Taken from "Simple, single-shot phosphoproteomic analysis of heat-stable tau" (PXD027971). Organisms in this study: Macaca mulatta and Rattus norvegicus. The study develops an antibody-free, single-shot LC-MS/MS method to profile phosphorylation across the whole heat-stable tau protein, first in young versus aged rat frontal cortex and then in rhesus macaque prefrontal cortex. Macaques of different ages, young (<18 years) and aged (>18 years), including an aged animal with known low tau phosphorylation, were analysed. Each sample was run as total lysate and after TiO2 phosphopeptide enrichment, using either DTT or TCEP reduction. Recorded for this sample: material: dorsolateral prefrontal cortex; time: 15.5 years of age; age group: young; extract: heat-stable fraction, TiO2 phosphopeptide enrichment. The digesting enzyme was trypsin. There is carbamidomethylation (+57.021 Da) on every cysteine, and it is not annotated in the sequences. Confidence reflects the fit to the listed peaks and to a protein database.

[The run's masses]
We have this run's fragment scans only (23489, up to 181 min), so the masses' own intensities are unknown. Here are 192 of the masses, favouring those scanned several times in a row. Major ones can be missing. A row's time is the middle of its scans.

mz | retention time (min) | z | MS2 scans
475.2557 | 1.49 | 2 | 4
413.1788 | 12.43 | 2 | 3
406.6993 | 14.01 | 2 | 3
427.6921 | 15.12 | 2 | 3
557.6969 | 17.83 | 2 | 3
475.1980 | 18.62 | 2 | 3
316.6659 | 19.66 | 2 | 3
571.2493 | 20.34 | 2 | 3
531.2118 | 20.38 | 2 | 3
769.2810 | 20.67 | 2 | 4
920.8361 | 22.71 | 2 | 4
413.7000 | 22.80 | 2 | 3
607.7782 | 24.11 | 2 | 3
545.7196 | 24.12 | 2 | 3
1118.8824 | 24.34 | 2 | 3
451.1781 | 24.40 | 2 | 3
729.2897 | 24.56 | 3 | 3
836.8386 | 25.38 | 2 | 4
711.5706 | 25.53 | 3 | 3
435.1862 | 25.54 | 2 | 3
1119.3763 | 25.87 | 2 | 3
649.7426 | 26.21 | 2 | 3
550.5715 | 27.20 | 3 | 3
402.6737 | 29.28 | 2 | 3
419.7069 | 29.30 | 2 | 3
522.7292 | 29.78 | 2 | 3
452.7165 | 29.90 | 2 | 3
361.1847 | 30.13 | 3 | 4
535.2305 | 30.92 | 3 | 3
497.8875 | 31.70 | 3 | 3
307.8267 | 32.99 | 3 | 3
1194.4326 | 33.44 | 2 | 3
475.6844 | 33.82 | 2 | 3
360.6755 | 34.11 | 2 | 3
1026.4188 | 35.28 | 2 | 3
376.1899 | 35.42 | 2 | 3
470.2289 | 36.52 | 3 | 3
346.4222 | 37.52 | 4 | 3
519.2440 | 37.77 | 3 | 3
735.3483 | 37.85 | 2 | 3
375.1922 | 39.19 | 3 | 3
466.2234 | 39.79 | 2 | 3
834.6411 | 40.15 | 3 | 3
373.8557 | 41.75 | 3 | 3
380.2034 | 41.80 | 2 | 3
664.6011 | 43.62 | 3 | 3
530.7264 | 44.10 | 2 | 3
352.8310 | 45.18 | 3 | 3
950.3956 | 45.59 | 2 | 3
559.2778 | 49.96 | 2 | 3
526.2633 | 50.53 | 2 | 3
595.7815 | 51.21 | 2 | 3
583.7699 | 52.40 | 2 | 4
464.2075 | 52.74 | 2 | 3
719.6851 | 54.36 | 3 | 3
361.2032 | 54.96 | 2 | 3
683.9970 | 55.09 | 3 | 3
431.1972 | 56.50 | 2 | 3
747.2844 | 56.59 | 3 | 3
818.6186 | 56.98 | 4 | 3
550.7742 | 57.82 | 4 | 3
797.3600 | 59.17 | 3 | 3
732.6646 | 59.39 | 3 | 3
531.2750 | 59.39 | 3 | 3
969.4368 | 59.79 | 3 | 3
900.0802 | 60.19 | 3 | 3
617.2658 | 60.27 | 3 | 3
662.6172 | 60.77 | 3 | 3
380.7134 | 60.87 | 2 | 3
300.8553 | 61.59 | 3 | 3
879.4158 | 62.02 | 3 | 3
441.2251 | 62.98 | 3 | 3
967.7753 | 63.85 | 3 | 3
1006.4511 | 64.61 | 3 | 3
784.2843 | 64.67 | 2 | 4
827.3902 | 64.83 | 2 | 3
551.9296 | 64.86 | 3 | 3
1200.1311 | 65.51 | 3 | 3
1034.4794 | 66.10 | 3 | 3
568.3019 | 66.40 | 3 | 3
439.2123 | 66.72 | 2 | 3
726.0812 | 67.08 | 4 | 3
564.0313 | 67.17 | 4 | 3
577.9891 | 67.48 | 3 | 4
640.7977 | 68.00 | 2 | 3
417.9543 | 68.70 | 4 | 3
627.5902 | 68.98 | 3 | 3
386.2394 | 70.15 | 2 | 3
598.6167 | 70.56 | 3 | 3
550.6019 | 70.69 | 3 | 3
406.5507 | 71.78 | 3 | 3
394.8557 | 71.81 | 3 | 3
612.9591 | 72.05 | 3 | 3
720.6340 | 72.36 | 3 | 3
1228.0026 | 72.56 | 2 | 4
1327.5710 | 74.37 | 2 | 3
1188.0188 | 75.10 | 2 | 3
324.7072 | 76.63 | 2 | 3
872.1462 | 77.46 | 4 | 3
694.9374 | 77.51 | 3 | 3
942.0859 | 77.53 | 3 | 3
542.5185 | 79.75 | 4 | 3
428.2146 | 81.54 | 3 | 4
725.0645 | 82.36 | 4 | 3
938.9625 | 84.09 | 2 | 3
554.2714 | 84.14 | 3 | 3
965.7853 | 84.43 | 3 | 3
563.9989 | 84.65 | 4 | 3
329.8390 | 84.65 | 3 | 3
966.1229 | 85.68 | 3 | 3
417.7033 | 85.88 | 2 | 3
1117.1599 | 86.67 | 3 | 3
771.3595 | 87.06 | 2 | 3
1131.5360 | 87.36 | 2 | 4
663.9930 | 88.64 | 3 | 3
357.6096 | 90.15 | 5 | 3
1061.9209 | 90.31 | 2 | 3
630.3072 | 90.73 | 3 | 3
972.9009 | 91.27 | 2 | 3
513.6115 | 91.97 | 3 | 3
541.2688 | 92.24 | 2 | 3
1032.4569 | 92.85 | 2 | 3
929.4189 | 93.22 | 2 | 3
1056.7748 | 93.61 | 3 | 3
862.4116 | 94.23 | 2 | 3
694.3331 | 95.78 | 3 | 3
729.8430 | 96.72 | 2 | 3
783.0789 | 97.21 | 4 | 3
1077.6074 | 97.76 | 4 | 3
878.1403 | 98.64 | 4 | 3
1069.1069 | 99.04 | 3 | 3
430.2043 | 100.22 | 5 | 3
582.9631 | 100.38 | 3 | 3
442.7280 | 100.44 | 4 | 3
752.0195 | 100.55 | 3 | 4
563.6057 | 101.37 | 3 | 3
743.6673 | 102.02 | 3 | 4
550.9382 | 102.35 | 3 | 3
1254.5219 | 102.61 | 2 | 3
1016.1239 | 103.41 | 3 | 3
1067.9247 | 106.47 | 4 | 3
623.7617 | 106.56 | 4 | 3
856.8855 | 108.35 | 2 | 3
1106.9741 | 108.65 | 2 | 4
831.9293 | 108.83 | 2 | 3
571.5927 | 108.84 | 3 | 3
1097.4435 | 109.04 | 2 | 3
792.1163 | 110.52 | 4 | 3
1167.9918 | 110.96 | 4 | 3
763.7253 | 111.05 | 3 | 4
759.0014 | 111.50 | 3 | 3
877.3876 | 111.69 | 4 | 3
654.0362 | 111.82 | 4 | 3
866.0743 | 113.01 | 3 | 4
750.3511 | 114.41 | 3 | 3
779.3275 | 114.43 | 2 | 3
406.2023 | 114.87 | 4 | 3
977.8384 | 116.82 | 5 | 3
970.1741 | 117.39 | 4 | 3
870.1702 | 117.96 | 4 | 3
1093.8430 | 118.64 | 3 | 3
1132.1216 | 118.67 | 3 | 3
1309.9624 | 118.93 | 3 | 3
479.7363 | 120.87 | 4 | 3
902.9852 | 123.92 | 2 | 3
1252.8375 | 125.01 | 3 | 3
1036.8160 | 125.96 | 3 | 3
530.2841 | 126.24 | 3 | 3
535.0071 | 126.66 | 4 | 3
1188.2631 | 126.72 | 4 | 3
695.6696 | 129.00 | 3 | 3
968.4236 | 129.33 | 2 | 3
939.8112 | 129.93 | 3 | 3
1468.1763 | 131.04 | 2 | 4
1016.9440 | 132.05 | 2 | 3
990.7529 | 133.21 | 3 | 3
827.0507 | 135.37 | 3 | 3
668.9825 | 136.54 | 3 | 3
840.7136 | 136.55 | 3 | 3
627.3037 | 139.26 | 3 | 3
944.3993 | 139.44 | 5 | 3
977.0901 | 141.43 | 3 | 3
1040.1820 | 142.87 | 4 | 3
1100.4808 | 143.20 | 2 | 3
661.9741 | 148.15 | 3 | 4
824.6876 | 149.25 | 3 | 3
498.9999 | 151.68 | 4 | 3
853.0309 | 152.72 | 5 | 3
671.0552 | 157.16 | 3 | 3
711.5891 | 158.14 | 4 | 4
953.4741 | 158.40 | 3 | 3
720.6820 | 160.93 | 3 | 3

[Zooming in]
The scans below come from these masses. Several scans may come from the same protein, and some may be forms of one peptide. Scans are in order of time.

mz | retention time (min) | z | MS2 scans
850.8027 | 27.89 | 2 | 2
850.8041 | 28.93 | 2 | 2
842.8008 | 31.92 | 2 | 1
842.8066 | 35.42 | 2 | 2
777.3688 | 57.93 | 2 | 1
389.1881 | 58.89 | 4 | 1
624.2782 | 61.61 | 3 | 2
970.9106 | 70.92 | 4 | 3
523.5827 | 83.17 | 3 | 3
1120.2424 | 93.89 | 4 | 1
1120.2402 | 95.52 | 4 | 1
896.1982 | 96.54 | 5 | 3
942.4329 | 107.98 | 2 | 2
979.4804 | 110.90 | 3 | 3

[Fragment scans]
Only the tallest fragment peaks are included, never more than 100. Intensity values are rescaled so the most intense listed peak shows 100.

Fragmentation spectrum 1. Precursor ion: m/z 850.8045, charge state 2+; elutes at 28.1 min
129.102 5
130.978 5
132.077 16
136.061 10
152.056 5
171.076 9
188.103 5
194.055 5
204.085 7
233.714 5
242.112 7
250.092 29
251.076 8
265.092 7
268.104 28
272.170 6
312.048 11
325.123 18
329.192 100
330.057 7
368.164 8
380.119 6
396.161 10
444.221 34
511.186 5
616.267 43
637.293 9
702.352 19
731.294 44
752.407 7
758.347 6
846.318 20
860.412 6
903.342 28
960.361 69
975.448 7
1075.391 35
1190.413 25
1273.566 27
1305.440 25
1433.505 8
Candidates:
- NH[+15.9949]GADDDGGDDGDDGPR: 75%
Annotation: 250.09 b2-H2O, 251.08 b2-NH3, 268.10 b2, 272.17 y2, 325.12 b3, 329.19 y3, 368.16 a4, 396.16 b4, 444.22 y4, 511.19 b5, 616.27 y6, 731.29 y7, 846.32 y8, 903.34 y9, 960.36 y10, 1075.39 y11, 1190.41 y12, 1305.44 y13, 1433.51 y15

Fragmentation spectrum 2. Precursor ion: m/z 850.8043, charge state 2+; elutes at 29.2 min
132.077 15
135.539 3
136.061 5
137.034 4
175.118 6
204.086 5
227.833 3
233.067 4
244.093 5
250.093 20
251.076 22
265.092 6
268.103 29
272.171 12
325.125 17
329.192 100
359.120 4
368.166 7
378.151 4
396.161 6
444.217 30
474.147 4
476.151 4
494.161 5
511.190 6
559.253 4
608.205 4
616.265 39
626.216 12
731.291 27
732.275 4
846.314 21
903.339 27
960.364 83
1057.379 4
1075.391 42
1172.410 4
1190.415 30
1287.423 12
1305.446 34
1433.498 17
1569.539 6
Candidates:
- NH[+15.9949]GADDDGGDDGDDGPR: 75%
Annotation: 175.12 y1, 244.09 internal GAD, 250.09 b2-H2O, 251.08 b2-NH3, 268.10 b2, 272.17 y2, 325.13 b3, 329.19 y3, 359.12 internal GADD, 368.17 a4, 378.15 b4-H2O, 396.16 b4, 444.22 y4, 494.16 b5-NH3, 511.19 b5, 559.25 y5, 608.21 b6-H2O, 616.27 y6, 626.22 b6, 731.29 y7, 846.31 y8, 903.34 y9, 960.36 y10, 1057.38 y11-H2O, 1075.39 y11, 1172.41 y12-H2O, 1190.42 y12, 1287.42 y13-H2O, 1305.45 y13, 1433.50 y15, 1569.54 y16-NH3

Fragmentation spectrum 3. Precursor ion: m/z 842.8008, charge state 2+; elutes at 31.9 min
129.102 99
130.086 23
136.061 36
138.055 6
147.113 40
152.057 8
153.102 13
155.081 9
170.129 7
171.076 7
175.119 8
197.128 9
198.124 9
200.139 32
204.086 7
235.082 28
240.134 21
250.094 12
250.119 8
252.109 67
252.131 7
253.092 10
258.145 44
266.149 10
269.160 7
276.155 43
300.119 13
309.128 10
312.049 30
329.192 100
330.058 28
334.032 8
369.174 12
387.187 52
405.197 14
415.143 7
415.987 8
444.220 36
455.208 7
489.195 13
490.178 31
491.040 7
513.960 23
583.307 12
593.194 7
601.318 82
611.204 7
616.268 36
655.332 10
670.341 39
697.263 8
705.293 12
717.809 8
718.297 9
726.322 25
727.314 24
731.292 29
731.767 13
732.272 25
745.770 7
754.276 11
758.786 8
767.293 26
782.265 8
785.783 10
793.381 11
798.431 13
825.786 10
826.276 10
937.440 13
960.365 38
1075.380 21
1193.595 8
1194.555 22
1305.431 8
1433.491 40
Candidates:
- NHGADDDGGDDGDDGPR: 90%
Annotation: 175.12 y1, 235.08 b2-NH3, 252.11 b2, 309.13 b3, 329.19 y3, 415.14 y8-NH3^2, 444.22 y4, 593.19 b6-NH3, 616.27 y6, 731.29 y7, 754.28 a8, 782.27 b8, 785.78 y16^2, 960.37 y10, 1075.38 y11, 1305.43 y13, 1433.49 y15

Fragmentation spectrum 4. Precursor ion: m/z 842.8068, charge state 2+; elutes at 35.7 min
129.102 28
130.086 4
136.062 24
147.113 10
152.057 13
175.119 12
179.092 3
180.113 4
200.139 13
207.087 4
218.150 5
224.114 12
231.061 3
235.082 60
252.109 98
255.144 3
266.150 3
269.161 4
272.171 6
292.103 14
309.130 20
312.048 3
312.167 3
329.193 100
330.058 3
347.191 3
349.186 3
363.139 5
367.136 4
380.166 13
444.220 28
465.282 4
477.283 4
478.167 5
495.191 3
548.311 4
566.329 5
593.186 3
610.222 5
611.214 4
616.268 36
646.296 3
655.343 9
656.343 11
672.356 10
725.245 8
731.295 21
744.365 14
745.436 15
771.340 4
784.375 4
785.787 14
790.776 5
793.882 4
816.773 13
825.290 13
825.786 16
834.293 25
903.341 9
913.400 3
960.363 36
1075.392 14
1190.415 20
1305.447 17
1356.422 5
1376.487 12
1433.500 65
The same precursor as scan 3, but 4 min later. Shared peaks include scan 3's y4, y6, y7, y10, y11, y13, y15 and y16^2.
Candidates:
- NHGADDDGGDDGDDGPR: 99%
Annotation: 175.12 y1, 224.11 a2, 231.06 internal DD, 235.08 b2-NH3, 252.11 b2, 255.14 y2-NH3, 272.17 y2, 292.10 b3-NH3, 309.13 b3, 312.17 y3-NH3, 329.19 y3, 363.14 b4-NH3, 380.17 b4, 444.22 y4, 478.17 b5-NH3, 495.19 b5, 610.22 b6, 616.27 y6, 725.25 b7, 731.30 y7, 785.79 y16^2, 834.29 prec-NH3^2, 903.34 y9, 960.36 y10, 1075.39 y11, 1190.42 y12, 1305.45 y13, 1356.42 b14, 1376.49 y14, 1433.50 y15

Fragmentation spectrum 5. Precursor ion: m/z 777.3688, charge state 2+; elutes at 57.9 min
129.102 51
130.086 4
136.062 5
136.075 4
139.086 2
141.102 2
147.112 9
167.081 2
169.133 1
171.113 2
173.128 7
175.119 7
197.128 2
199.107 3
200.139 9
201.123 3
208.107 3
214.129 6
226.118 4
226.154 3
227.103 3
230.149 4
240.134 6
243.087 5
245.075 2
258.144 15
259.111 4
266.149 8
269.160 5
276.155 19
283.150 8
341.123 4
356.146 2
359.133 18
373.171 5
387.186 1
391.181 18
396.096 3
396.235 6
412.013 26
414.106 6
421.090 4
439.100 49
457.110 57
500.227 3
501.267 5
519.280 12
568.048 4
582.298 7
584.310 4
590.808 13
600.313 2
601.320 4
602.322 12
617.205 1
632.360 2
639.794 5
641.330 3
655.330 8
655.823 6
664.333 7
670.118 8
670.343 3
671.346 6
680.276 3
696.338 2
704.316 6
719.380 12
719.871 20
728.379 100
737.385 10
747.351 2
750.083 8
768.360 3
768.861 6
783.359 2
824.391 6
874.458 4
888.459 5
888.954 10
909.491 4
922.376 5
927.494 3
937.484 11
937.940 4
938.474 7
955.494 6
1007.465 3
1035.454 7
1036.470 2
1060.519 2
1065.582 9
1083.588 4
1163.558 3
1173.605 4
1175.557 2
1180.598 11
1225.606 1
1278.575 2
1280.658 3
Candidates:
- RGS[+79.9663]IGENQIKDEK: 99%
Annotation: 129.10 y1-H2O, 130.09 y1-NH3, 147.11 y1, 171.11 internal IG, 214.13 b2, 245.08 internal DE, 258.14 y2-H2O, 276.16 y2, 283.15 b3-H3PO4, 373.17 y3-H2O, 391.18 y3, 396.24 b4-H3PO4, 501.27 y4-H2O, 519.28 y4, 582.30 b6-H3PO4, 590.81 b11-H3PO4^2, 632.36 y5, 639.79 b11^2, 655.33 b12-H3PO4^2, 680.28 b6, 696.34 b7-H3PO4, 704.32 b12^2, 728.38 prec-H3PO4^2, 768.36 prec-H2O^2, 768.86 prec-NH3^2, 824.39 b8-H3PO4, 874.46 y7, 922.38 b8, 937.48 b9-H3PO4, 1007.47 a9, 1035.45 b9, 1060.52 y9, 1065.58 b10-H3PO4, 1163.56 b10, 1173.61 y10, 1180.60 b11-H3PO4, 1278.58 b11

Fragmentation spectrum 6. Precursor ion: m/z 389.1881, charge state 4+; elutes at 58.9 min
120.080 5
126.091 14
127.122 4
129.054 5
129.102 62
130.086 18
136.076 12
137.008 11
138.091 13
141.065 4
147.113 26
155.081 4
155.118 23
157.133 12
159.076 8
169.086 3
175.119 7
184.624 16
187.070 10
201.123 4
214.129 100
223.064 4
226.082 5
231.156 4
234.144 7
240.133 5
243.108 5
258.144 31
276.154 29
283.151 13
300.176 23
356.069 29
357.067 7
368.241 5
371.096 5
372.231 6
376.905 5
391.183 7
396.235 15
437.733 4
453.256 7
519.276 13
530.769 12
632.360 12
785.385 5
Same neutral mass as scan 5, in a different charge state. Recurring here: scan 5's b2, y1, y2, y3, y4 and y5.
Candidates:
- RGS[+79.9663]IGENQIKDEK: 99%
Annotation: 129.10 y1-H2O, 130.09 y1-NH3, 147.11 y1, 159.08 internal GE-CO, 187.07 internal GE, 214.13 b2, 243.11 internal NQ, 258.14 y2-H2O, 276.15 y2, 283.15 b3-H3PO4, 391.18 y3, 396.24 b4-H3PO4, 437.73 y7^2, 453.26 b5-H3PO4, 519.28 y4, 530.77 y9^2, 632.36 y5

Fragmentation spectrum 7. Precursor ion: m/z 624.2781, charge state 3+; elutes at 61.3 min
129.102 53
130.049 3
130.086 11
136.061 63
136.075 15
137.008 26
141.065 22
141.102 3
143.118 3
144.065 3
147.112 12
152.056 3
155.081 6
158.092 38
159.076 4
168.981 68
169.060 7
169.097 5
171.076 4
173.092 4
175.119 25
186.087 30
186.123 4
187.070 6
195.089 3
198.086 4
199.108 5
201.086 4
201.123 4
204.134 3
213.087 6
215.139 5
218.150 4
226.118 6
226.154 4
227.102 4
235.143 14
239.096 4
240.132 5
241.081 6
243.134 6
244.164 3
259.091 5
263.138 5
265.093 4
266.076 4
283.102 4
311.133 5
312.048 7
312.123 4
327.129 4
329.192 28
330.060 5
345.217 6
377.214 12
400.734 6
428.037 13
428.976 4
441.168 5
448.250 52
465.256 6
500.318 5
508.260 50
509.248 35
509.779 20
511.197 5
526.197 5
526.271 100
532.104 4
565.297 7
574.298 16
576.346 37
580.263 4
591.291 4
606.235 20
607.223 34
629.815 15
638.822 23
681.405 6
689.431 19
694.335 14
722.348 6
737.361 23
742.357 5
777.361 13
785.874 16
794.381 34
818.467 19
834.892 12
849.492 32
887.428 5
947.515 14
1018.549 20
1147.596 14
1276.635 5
Candidates:
- NANS[+79.9663]QEEAEELKATTR: 99%
Annotation: 158.09 a2, 169.06 b2-NH3, 175.12 y1, 186.09 b2, 283.10 b3-NH3, 345.22 y6^2, 377.21 y3, 400.73 y7-H2O^2, 448.25 y4, 465.26 y8-H2O^2, 509.78 y9^2, 565.30 y10-H2O^2, 574.30 y10^2, 576.35 y5, 629.82 y11-H2O^2, 638.82 y11^2, 689.43 y6, 694.34 y12-NH3^2, 737.36 y13-H3PO4^2, 794.38 y14-H3PO4^2, 818.47 y7, 947.52 y8, 1018.55 y9, 1147.60 y10, 1276.64 y11

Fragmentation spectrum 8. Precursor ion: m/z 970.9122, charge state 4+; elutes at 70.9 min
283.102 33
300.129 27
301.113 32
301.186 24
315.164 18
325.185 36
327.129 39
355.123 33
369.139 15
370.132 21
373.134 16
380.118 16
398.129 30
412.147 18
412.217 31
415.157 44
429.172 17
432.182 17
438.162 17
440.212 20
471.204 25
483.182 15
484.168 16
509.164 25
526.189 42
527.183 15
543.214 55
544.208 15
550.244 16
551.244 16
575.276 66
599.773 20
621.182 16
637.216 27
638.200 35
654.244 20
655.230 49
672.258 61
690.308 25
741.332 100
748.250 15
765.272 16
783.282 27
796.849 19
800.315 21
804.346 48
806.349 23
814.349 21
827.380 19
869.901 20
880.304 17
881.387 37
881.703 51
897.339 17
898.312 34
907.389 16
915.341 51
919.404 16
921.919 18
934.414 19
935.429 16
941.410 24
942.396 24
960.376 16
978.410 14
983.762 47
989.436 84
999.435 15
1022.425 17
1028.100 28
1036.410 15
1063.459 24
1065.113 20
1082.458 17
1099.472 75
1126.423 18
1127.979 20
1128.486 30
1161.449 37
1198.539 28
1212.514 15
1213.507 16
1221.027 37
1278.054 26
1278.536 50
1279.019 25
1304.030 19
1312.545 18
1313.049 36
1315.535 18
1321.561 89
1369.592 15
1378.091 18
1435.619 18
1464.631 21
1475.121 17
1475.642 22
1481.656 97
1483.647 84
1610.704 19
Candidates:
- DQGNQEQDPNISNGEEEEEKEPGEVGTHNDNQEGK: 99%
Annotation: 283.10 b3-H2O, 300.13 internal QGN, 301.11 b3, 315.16 y3-H2O, 325.19 internal PNI, 327.13 internal DPN, 355.12 internal EQD-H2O, 373.13 internal EQD, 398.13 b4-NH3, 412.22 internal PNIS, 415.16 b4, 429.17 internal GNQE, 440.21 internal DPNI, 471.20 y8^2, 526.19 b5-NH3, 543.21 b5, 550.24 y10^2, 575.28 y5, 599.77 y11^2, 654.24 b6-H2O, 655.23 b6-NH3, 672.26 b6, 690.31 y6, 741.33 y14^2, 783.28 b7-NH3, 796.85 y15-H2O^2, 800.32 b7, 804.35 y7, 814.35 y22^3, 869.90 y16^2, 897.34 b8-H2O, 898.31 b8-NH3, 915.34 b8, 934.41 y17^2, 941.41 y8, 989.44 y27^3, 1063.46 y19^2, 1082.46 y10-NH3, 1099.47 y10, 1126.42 b10, 1127.98 y20^2, 1128.49 y20^2 M+1, 1198.54 y11, 1212.51 y22-NH3^2, 1221.03 y22^2, 1278.05 y23^2, 1312.55 y24-H2O^2, 1313.05 y24-NH3^2, 1321.56 y24^2, 1369.59 y25-NH3^2, 1378.09 y25^2, 1464.63 y14-NH3, 1475.12 y27-NH3^2, 1481.66 y14, 1483.65 y27^2, 1610.70 y15

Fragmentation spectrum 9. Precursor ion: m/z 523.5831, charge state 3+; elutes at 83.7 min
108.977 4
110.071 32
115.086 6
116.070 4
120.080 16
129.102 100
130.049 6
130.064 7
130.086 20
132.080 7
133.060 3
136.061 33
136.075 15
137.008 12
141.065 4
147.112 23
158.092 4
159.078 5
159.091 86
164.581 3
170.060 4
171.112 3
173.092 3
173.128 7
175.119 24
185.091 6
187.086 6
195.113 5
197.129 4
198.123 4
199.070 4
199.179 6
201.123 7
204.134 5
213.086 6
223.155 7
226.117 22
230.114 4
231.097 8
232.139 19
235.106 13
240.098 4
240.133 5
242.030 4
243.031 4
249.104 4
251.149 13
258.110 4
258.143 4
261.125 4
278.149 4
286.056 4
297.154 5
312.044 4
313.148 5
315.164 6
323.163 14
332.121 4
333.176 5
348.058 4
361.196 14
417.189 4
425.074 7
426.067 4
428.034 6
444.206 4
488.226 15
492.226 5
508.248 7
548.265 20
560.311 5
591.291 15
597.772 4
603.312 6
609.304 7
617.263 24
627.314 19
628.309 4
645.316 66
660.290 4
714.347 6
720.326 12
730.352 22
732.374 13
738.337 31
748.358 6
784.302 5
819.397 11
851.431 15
Candidates:
- HIQETEWPSQEGK: 99%
Annotation: 110.07 immonium H, 129.10 y1-H2O, 130.09 y1-NH3, 147.11 y1, 159.09 immonium W, 204.13 y2, 223.16 a2, 251.15 b2, 313.15 internal PSQ, 315.16 y3-H2O, 323.16 y6^2, 333.18 y3, 361.20 b3-H2O, 444.21 y4-NH3, 508.25 b4, 548.27 y5, 591.29 b5-H2O, 609.30 b5, 627.31 y6-H2O, 645.32 y6, 720.33 b6-H2O, 738.34 b6

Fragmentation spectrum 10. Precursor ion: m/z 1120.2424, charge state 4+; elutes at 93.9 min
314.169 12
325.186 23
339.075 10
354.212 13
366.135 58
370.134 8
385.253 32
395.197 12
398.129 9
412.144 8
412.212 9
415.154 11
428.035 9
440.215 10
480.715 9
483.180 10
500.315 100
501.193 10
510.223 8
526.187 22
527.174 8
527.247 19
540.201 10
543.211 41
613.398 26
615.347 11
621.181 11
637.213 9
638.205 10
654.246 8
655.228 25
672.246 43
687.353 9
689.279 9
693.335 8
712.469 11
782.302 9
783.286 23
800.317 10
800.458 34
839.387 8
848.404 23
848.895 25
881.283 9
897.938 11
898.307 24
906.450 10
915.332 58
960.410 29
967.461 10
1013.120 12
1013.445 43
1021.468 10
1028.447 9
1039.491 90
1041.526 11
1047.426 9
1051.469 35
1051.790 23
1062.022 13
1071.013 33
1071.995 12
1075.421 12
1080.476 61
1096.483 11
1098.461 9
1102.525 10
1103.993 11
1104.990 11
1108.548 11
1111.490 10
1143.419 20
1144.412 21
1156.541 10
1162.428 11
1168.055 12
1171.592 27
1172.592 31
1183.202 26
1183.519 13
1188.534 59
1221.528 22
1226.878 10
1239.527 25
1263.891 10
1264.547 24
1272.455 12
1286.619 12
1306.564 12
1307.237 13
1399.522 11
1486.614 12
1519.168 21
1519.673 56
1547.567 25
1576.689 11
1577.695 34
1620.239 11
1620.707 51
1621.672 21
Relative to scan 8, the neutral mass is about 597.32 Da heavier. Shared peaks include scan 8's b4, b5, b6, b7 and b8. Moved by the same mass, divided by the ion's charge: that scan's y23^2 to 1576.69 (y28^2 here), y24^2 to 1620.24 (y29^2 here), y27^3 to 1188.53 (y32^3 here).
Candidates:
- DQGNQEQDPNISN[+0.9840]GEEEEEKEPGEVGTHNDNQEGKTELPR: 65%
- DQGNQEQDPNISNGEEEEEKEPGEVGTHNDNQEGKTELPR at M+1: 15%
Either deamidation, or the instrument picked a heavier isotope.
Annotation under the best match: 325.19 internal PNI, 385.25 y3, 398.13 b4-NH3, 415.15 b4, 440.22 internal DPNI, 501.19 internal QEQD, 526.19 b5-NH3, 543.21 b5, 615.35 y5, 654.25 b6-H2O, 655.23 b6-NH3, 672.25 b6, 693.34 y19^3, 782.30 b7-H2O, 783.29 b7-NH3, 800.32 b7, 800.46 y7, 839.39 y15-H2O^2, 848.40 y15^2, 897.94 y16^2, 898.31 b8-NH3, 915.33 b8, 1013.12 y27^3, 1039.49 y19^2, 1051.47 y28^3, 1080.48 y29^3, 1103.99 y20^2, 1168.06 y21^2, 1171.59 y10, 1172.59 y10 M+1, 1188.53 y32^3, 1221.53 b11-H2O, 1226.88 y33^3, 1239.53 b11, 1286.62 y11, 1519.17 y27^2, 1519.67 y27^2 M+1, 1576.69 y28^2, 1620.24 y29^2

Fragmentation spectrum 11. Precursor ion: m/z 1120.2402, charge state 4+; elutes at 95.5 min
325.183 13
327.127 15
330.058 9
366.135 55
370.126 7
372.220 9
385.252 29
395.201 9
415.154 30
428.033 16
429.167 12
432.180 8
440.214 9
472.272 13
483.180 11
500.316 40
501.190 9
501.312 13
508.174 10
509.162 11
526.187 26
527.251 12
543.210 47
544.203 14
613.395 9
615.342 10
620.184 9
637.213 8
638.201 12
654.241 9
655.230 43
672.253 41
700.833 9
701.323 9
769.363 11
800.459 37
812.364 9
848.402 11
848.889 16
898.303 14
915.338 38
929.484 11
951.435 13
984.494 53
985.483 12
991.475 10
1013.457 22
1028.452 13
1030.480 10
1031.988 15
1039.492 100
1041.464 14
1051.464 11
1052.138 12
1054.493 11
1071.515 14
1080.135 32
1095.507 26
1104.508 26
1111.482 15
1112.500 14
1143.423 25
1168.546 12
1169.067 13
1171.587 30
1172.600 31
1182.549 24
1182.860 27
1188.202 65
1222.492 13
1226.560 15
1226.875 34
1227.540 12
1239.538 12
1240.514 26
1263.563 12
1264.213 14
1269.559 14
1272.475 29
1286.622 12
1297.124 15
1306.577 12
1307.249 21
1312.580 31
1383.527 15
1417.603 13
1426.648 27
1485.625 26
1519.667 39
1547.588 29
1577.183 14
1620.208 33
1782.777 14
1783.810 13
Candidates:
- DQGNQEQDPNISN[+0.9840]GEEEEEKEPGEVGTHNDNQEGKTELPR: 40%
Annotation: 325.18 internal PNI, 327.13 internal DPN, 372.22 y6^2, 385.25 y3, 395.20 internal VGTH, 415.15 b4, 429.17 internal GNQE, 440.21 internal DPNI, 472.27 internal KTEL, 501.19 internal QEQD, 526.19 b5-NH3, 543.21 b5, 615.34 y5, 654.24 b6-H2O, 655.23 b6-NH3, 672.25 b6, 700.83 y12^2, 769.36 y13^2, 800.46 y7, 848.40 y15^2, 898.30 b8-NH3, 915.34 b8, 929.48 y8, 1030.48 y19-H2O^2, 1039.49 y19^2, 1051.46 y28^3, 1095.51 y20-NH3^2, 1171.59 y10, 1172.60 y10 M+1, 1222.49 b11-NH3, 1226.88 y33^3, 1239.54 b11, 1240.51 b22-H2O^2, 1269.56 y34^3, 1286.62 y11, 1297.12 y23^2, 1312.58 y35^3, 1383.53 b25-NH3^2, 1620.21 y29^2

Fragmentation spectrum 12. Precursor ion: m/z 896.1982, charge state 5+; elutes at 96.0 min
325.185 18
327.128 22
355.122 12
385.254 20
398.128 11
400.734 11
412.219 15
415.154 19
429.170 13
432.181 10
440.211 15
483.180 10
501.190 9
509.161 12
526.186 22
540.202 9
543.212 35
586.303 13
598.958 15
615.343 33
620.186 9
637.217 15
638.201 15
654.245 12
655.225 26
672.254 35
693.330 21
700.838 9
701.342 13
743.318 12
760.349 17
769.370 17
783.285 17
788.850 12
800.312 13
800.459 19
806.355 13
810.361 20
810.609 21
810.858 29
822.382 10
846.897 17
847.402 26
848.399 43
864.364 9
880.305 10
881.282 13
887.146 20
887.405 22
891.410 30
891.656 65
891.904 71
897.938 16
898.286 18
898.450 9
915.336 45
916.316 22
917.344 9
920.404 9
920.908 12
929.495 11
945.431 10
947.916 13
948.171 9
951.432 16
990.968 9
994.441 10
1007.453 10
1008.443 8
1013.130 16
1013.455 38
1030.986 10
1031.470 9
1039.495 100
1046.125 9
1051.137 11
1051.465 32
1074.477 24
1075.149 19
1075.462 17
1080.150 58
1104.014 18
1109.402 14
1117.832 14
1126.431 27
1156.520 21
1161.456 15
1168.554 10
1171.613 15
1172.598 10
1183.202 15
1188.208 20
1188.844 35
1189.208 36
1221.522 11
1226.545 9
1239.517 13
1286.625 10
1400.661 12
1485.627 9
Against scan 8, this peptide measures about 596.33 Da heavier. Shared peaks include that scan's b4, b5, b6, b7, b8 and b10. Shifted by that mass, divided by the ion's charge: that scan's y6 to 1286.63 (y11 here), y7 to 1400.66 (y12 here), y8^2 to 769.37 (y13^2 here), y10^2 to 848.40 (y15^2 here), y11^2 to 897.94 (y16^2 here).
Candidates:
- DQGNQEQDPNISNGEEEEEKEPGEVGTHNDNQEGKTELPR: 99%
Annotation: 325.19 internal PNI, 327.13 internal DPN, 385.25 y3, 398.13 b4-NH3, 400.73 y7^2, 412.22 internal PNIS, 415.15 b4, 429.17 internal GNQE, 440.21 internal DPNI, 501.19 internal QEQD, 526.19 b5-NH3, 543.21 b5, 586.30 y10^2, 598.96 y16^3, 615.34 y5, 654.25 b6-H2O, 655.23 b6-NH3, 672.25 b6, 693.33 y19^3, 700.84 y12^2, 701.34 y12^2 M+1, 769.37 y13^2, 783.29 b7-NH3, 800.31 b7, 800.46 y7, 848.40 y15^2, 897.94 y16^2, 915.34 b8, 929.50 y8, 990.97 y18^2, 1013.13 y27^3, 1030.99 y19-NH3^2, 1039.50 y19^2, 1051.14 y28^3, 1051.47 y28^3 M+1, 1080.15 y29^3, 1104.01 y20^2, 1109.40 b10-NH3, 1117.83 y30^3, 1126.43 b10, 1188.21 y32^3, 1226.55 y33^3, 1239.52 b11, 1286.63 y11, 1400.66 y12

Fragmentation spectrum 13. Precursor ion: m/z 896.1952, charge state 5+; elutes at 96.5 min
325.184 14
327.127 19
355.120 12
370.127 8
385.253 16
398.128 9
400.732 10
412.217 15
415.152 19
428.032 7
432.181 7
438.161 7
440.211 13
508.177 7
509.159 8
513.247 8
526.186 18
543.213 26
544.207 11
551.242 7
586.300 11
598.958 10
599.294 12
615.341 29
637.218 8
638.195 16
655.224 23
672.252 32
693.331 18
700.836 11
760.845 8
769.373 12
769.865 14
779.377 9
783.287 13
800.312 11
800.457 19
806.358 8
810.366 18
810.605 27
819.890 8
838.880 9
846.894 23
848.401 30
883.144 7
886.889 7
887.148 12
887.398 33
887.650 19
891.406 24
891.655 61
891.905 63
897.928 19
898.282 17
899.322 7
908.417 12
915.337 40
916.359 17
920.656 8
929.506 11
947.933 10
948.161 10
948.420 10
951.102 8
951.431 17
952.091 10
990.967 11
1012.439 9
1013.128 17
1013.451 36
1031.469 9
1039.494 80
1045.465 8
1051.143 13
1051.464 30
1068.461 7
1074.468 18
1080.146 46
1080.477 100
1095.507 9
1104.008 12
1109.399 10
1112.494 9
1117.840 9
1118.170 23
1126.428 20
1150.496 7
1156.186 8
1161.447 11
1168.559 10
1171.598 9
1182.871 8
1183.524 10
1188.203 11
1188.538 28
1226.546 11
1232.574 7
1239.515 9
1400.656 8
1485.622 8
The same precursor as scan 12. Recurring here: scan 12's y19^3, y20^2, y27^3, y28^3, y29^3, y30^3, y32^3 and y33^3.
Candidates:
- DQGNQEQDPNISNGEEEEEKEPGEVGTHNDNQEGKTELPR: 99%
Annotation: 325.18 internal PNI, 327.13 internal DPN, 385.25 y3, 398.13 b4-NH3, 400.73 y7^2, 412.22 internal PNIS, 415.15 b4, 440.21 internal DPNI, 513.25 y13^3, 526.19 b5-NH3, 543.21 b5, 586.30 y10^2, 598.96 y16^3, 599.29 y16^3 M+1, 615.34 y5, 655.22 b6-NH3, 672.25 b6, 693.33 y19^3, 700.84 y12^2, 760.85 y13-NH3^2, 769.37 y13^2, 783.29 b7-NH3, 800.31 b7, 800.46 y7, 819.89 y14^2, 848.40 y15^2, 897.93 y16^2, 915.34 b8, 929.51 y8, 951.10 y25^3, 951.43 y25^3 M+1, 990.97 y18^2, 1013.13 y27^3, 1039.49 y19^2, 1051.14 y28^3, 1080.15 y29^3, 1080.48 y29^3 M+1, 1095.51 y20-NH3^2, 1104.01 y20^2, 1109.40 b10-NH3, 1117.84 y30^3, 1118.17 y30^3 M+1, 1126.43 b10, 1171.60 y10, 1188.20 y32^3, 1188.54 y32^3 M+1, 1226.55 y33^3, 1232.57 y22^2, 1239.52 b11, 1400.66 y12

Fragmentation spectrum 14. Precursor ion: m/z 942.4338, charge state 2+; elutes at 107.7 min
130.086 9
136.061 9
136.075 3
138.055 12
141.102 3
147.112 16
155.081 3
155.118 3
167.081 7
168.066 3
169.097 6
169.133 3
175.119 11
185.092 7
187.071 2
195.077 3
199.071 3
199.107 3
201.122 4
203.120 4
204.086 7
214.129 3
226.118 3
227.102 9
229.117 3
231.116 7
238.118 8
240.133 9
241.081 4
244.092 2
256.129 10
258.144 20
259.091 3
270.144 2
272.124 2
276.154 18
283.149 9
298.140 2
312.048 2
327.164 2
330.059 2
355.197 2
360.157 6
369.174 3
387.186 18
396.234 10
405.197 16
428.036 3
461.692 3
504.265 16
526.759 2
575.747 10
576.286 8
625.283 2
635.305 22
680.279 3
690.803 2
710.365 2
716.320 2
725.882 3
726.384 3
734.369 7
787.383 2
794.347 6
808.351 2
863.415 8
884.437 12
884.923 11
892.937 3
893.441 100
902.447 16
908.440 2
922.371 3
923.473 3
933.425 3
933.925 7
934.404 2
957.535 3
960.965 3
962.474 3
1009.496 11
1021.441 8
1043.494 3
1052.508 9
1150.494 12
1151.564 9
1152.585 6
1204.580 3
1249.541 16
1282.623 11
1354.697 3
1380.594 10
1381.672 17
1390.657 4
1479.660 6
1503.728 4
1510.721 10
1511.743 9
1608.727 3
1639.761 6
Candidates:
- RGS[+79.9663]IGENQVEVMVEEK: 99%
Annotation: 130.09 y1-NH3, 147.11 y1, 187.07 internal GE, 201.12 internal VE-CO, 203.12 internal VM-CO, 214.13 b2, 229.12 internal VE, 231.12 internal VM, 241.08 internal EE-H2O, 244.09 internal EN, 258.14 y2-H2O, 259.09 internal EE, 276.15 y2, 283.15 b3-H3PO4, 360.16 internal EVM, 387.19 y3-H2O, 396.23 b4-H3PO4, 405.20 y3, 461.69 b8^2, 504.27 y4, 526.76 b10-H3PO4^2, 575.75 b10^2, 576.29 b11-H3PO4^2, 625.28 b11^2, 635.31 y5, 680.28 b6, 690.80 b12^2, 734.37 y6, 863.42 y7, 893.44 prec-H3PO4^2, 922.37 b8, 923.47 b9-H3PO4, 933.43 prec-H2O^2, 933.93 prec-NH3^2, 962.47 y8, 1021.44 b9, 1052.51 b10-H3PO4, 1150.49 b10, 1151.56 b11-H3PO4, 1204.58 y10, 1249.54 b11, 1282.62 b12-H3PO4, 1380.59 b12, 1381.67 b13-H3PO4, 1390.66 y12, 1479.66 b13, 1503.73 y13, 1510.72 b14-H3PO4, 1608.73 b14, 1639.76 b15-H3PO4

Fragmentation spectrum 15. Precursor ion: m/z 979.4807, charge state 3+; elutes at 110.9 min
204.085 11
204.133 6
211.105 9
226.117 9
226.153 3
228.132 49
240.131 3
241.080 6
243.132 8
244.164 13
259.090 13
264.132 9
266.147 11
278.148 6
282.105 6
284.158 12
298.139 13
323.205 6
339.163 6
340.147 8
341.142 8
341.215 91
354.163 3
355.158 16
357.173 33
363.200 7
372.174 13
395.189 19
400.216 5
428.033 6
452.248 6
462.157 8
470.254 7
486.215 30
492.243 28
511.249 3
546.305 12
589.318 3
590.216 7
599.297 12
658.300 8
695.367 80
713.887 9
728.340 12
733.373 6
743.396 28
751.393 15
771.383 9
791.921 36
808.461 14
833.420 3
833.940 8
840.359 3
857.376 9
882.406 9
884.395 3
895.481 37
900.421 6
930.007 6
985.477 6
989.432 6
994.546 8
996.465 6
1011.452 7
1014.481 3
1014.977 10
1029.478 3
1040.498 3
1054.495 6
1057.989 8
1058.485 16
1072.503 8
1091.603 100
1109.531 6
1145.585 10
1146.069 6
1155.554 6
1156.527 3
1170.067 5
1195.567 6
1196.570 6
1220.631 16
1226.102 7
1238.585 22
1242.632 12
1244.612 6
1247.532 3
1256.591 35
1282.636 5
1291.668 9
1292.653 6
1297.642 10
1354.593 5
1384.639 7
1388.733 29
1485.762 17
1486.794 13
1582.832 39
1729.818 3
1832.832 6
Candidates:
- NLEELEEKSTT[+79.9663]PPPAEPVSLPQEPPK: 65%
- NLEELEEKS[+79.9663]TTPPPAEPVSLPQEPPK: 20%
- NLEELEEKST[+79.9663]TPPPAEPVSLPQEPPK: 15%
The site of the modification is ambiguous.
Annotation under the best match: 211.11 b2-NH3, 226.12 internal PQ, 226.15 y2-H2O, 228.13 b2, 241.08 internal EE-H2O, 243.13 internal LE, 244.16 y2, 259.09 internal EE, 266.15 internal PPA, 284.16 internal PVS, 298.14 internal PAE, 323.21 y3-H2O, 339.16 b3-H2O, 340.15 b3-NH3, 341.22 y3, 354.16 internal LEE-H2O, 355.16 internal PQE, 357.17 b3, 363.20 internal PPPA, 372.17 internal LEE, 395.19 internal PPAE, 452.25 y4-H2O, 470.25 y4, 486.22 b4, 492.24 internal PPPAE, 546.31 y10^2, 599.30 b5, 695.37 y6, 728.34 b6, 743.40 y14^2, 791.92 y15^2, 808.46 y7, 840.36 b7-NH3, 857.38 b7, 895.48 y8, 985.48 b8, 994.55 y9, 1054.50 b9-H2O, 1072.50 b9, 1091.60 y10, 1155.55 b10-H2O, 1156.53 b10-NH3, 1220.63 y11, 1226.10 y22^2, 1256.59 b11-H3PO4, 1291.67 y12, 1388.73 y13, 1485.76 y14, 1582.83 y15

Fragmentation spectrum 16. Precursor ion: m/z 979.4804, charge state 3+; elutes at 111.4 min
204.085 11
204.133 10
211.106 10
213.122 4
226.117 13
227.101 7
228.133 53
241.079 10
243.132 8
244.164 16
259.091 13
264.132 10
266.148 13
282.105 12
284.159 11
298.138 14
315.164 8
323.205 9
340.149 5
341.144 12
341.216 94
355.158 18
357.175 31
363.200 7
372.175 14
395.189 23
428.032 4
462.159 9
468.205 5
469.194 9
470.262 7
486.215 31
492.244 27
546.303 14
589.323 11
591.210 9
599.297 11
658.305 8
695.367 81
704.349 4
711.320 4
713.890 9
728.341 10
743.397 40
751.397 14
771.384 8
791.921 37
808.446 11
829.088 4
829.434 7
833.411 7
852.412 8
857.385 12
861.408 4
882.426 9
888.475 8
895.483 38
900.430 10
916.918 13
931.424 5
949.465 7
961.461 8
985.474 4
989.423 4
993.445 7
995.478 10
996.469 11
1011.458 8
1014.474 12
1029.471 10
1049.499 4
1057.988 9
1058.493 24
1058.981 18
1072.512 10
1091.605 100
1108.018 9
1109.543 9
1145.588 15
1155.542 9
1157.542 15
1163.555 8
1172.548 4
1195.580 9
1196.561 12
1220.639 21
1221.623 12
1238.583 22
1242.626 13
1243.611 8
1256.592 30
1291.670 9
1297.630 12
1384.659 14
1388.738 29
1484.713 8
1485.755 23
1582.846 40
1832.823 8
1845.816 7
Candidates:
- NLEELEEKSTT[+79.9663]PPPAEPVSLPQEPPK: 55%
- NLEELEEKS[+79.9663]TTPPPAEPVSLPQEPPK: 25%
- NLEELEEKST[+79.9663]TPPPAEPVSLPQEPPK: 15%
The site of the modification is ambiguous.
Annotation under the best match: 211.11 b2-NH3, 226.12 internal PQ, 227.10 internal EP, 228.13 b2, 241.08 internal EE-H2O, 243.13 internal LE, 244.16 y2, 259.09 internal EE, 266.15 internal PPA, 284.16 internal PVS, 298.14 internal PAE, 323.21 y3-H2O, 340.15 b3-NH3, 341.22 y3, 355.16 internal PQE, 357.18 b3, 363.20 internal PPPA, 372.18 internal LEE, 395.19 internal PPAE, 468.21 b4-H2O, 469.19 b4-NH3, 470.26 y4, 486.22 b4, 492.24 internal PPPAE, 546.30 y10^2, 599.30 b5, 695.37 y6, 711.32 b6-NH3, 728.34 b6, 743.40 y14^2, 791.92 y15^2, 808.45 y7, 857.39 b7, 882.43 y16^2, 895.48 y8, 985.47 b8, 1072.51 b9, 1091.61 y10, 1155.54 b10-H2O, 1220.64 y11, 1256.59 b11-H3PO4, 1291.67 y12, 1388.74 y13, 1582.85 y15, 1845.82 b16

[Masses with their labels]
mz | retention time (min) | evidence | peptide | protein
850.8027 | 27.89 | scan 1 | NH[+15.9949]GADDDGGDDGDDGPR (uncertain) | SPARCL1, if the peptide is right
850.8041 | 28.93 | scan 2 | NH[+15.9949]GADDDGGDDGDDGPR (uncertain) | SPARCL1, if the peptide is right
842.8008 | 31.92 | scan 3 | NHGADDDGGDDGDDGPR | SPARCL1
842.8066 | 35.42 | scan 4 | NHGADDDGGDDGDDGPR | SPARCL1
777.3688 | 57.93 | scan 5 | RGS[+79.9663]IGENQIKDEK | a variant or close relative of CALD1
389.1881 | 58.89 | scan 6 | RGS[+79.9663]IGENQIKDEK | a variant or close relative of CALD1
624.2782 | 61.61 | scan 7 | NANS[+79.9663]QEEAEELKATTR | JCAD
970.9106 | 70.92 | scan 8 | DQGNQEQDPNISNGEEEEEKEPGEVGTHNDNQEGK | SPARCL1
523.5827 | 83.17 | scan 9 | HIQETEWPSQEGK | SPARCL1
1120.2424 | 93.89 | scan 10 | DQGNQEQDPNISN[+0.9840]GEEEEEKEPGEVGTHNDNQEGKTELPR (uncertain) | SPARCL1, if the peptide is right
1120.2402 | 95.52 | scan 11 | DQGNQEQDPNISN[+0.9840]GEEEEEKEPGEVGTHNDNQEGKTELPR (only a guess) | SPARCL1, if the peptide is right
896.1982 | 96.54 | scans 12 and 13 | DQGNQEQDPNISNGEEEEEKEPGEVGTHNDNQEGKTELPR | SPARCL1
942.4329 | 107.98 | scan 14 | RGS[+79.9663]IGENQVEVMVEEK | CALD1
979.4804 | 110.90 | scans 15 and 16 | NLEELEEKSTT[+79.9663]PPPAEPVSLPQEPPK (site uncertain) | G3BP2

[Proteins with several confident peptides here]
- Scans 3, 4, 8, 9, 12 and 13: 4 peptides of SPARC-like protein 1 (SPARCL1, F6R2E7). These scans cover residues 187-226, 288-300 and 335-351 of its 673 residues. Scans 1, 2, 10 and 11 may belong here too.
- Scans 5, 6 and 14: 2 peptides of Caldesmon 1 (CALD1, F7H4L5) or of its close relatives.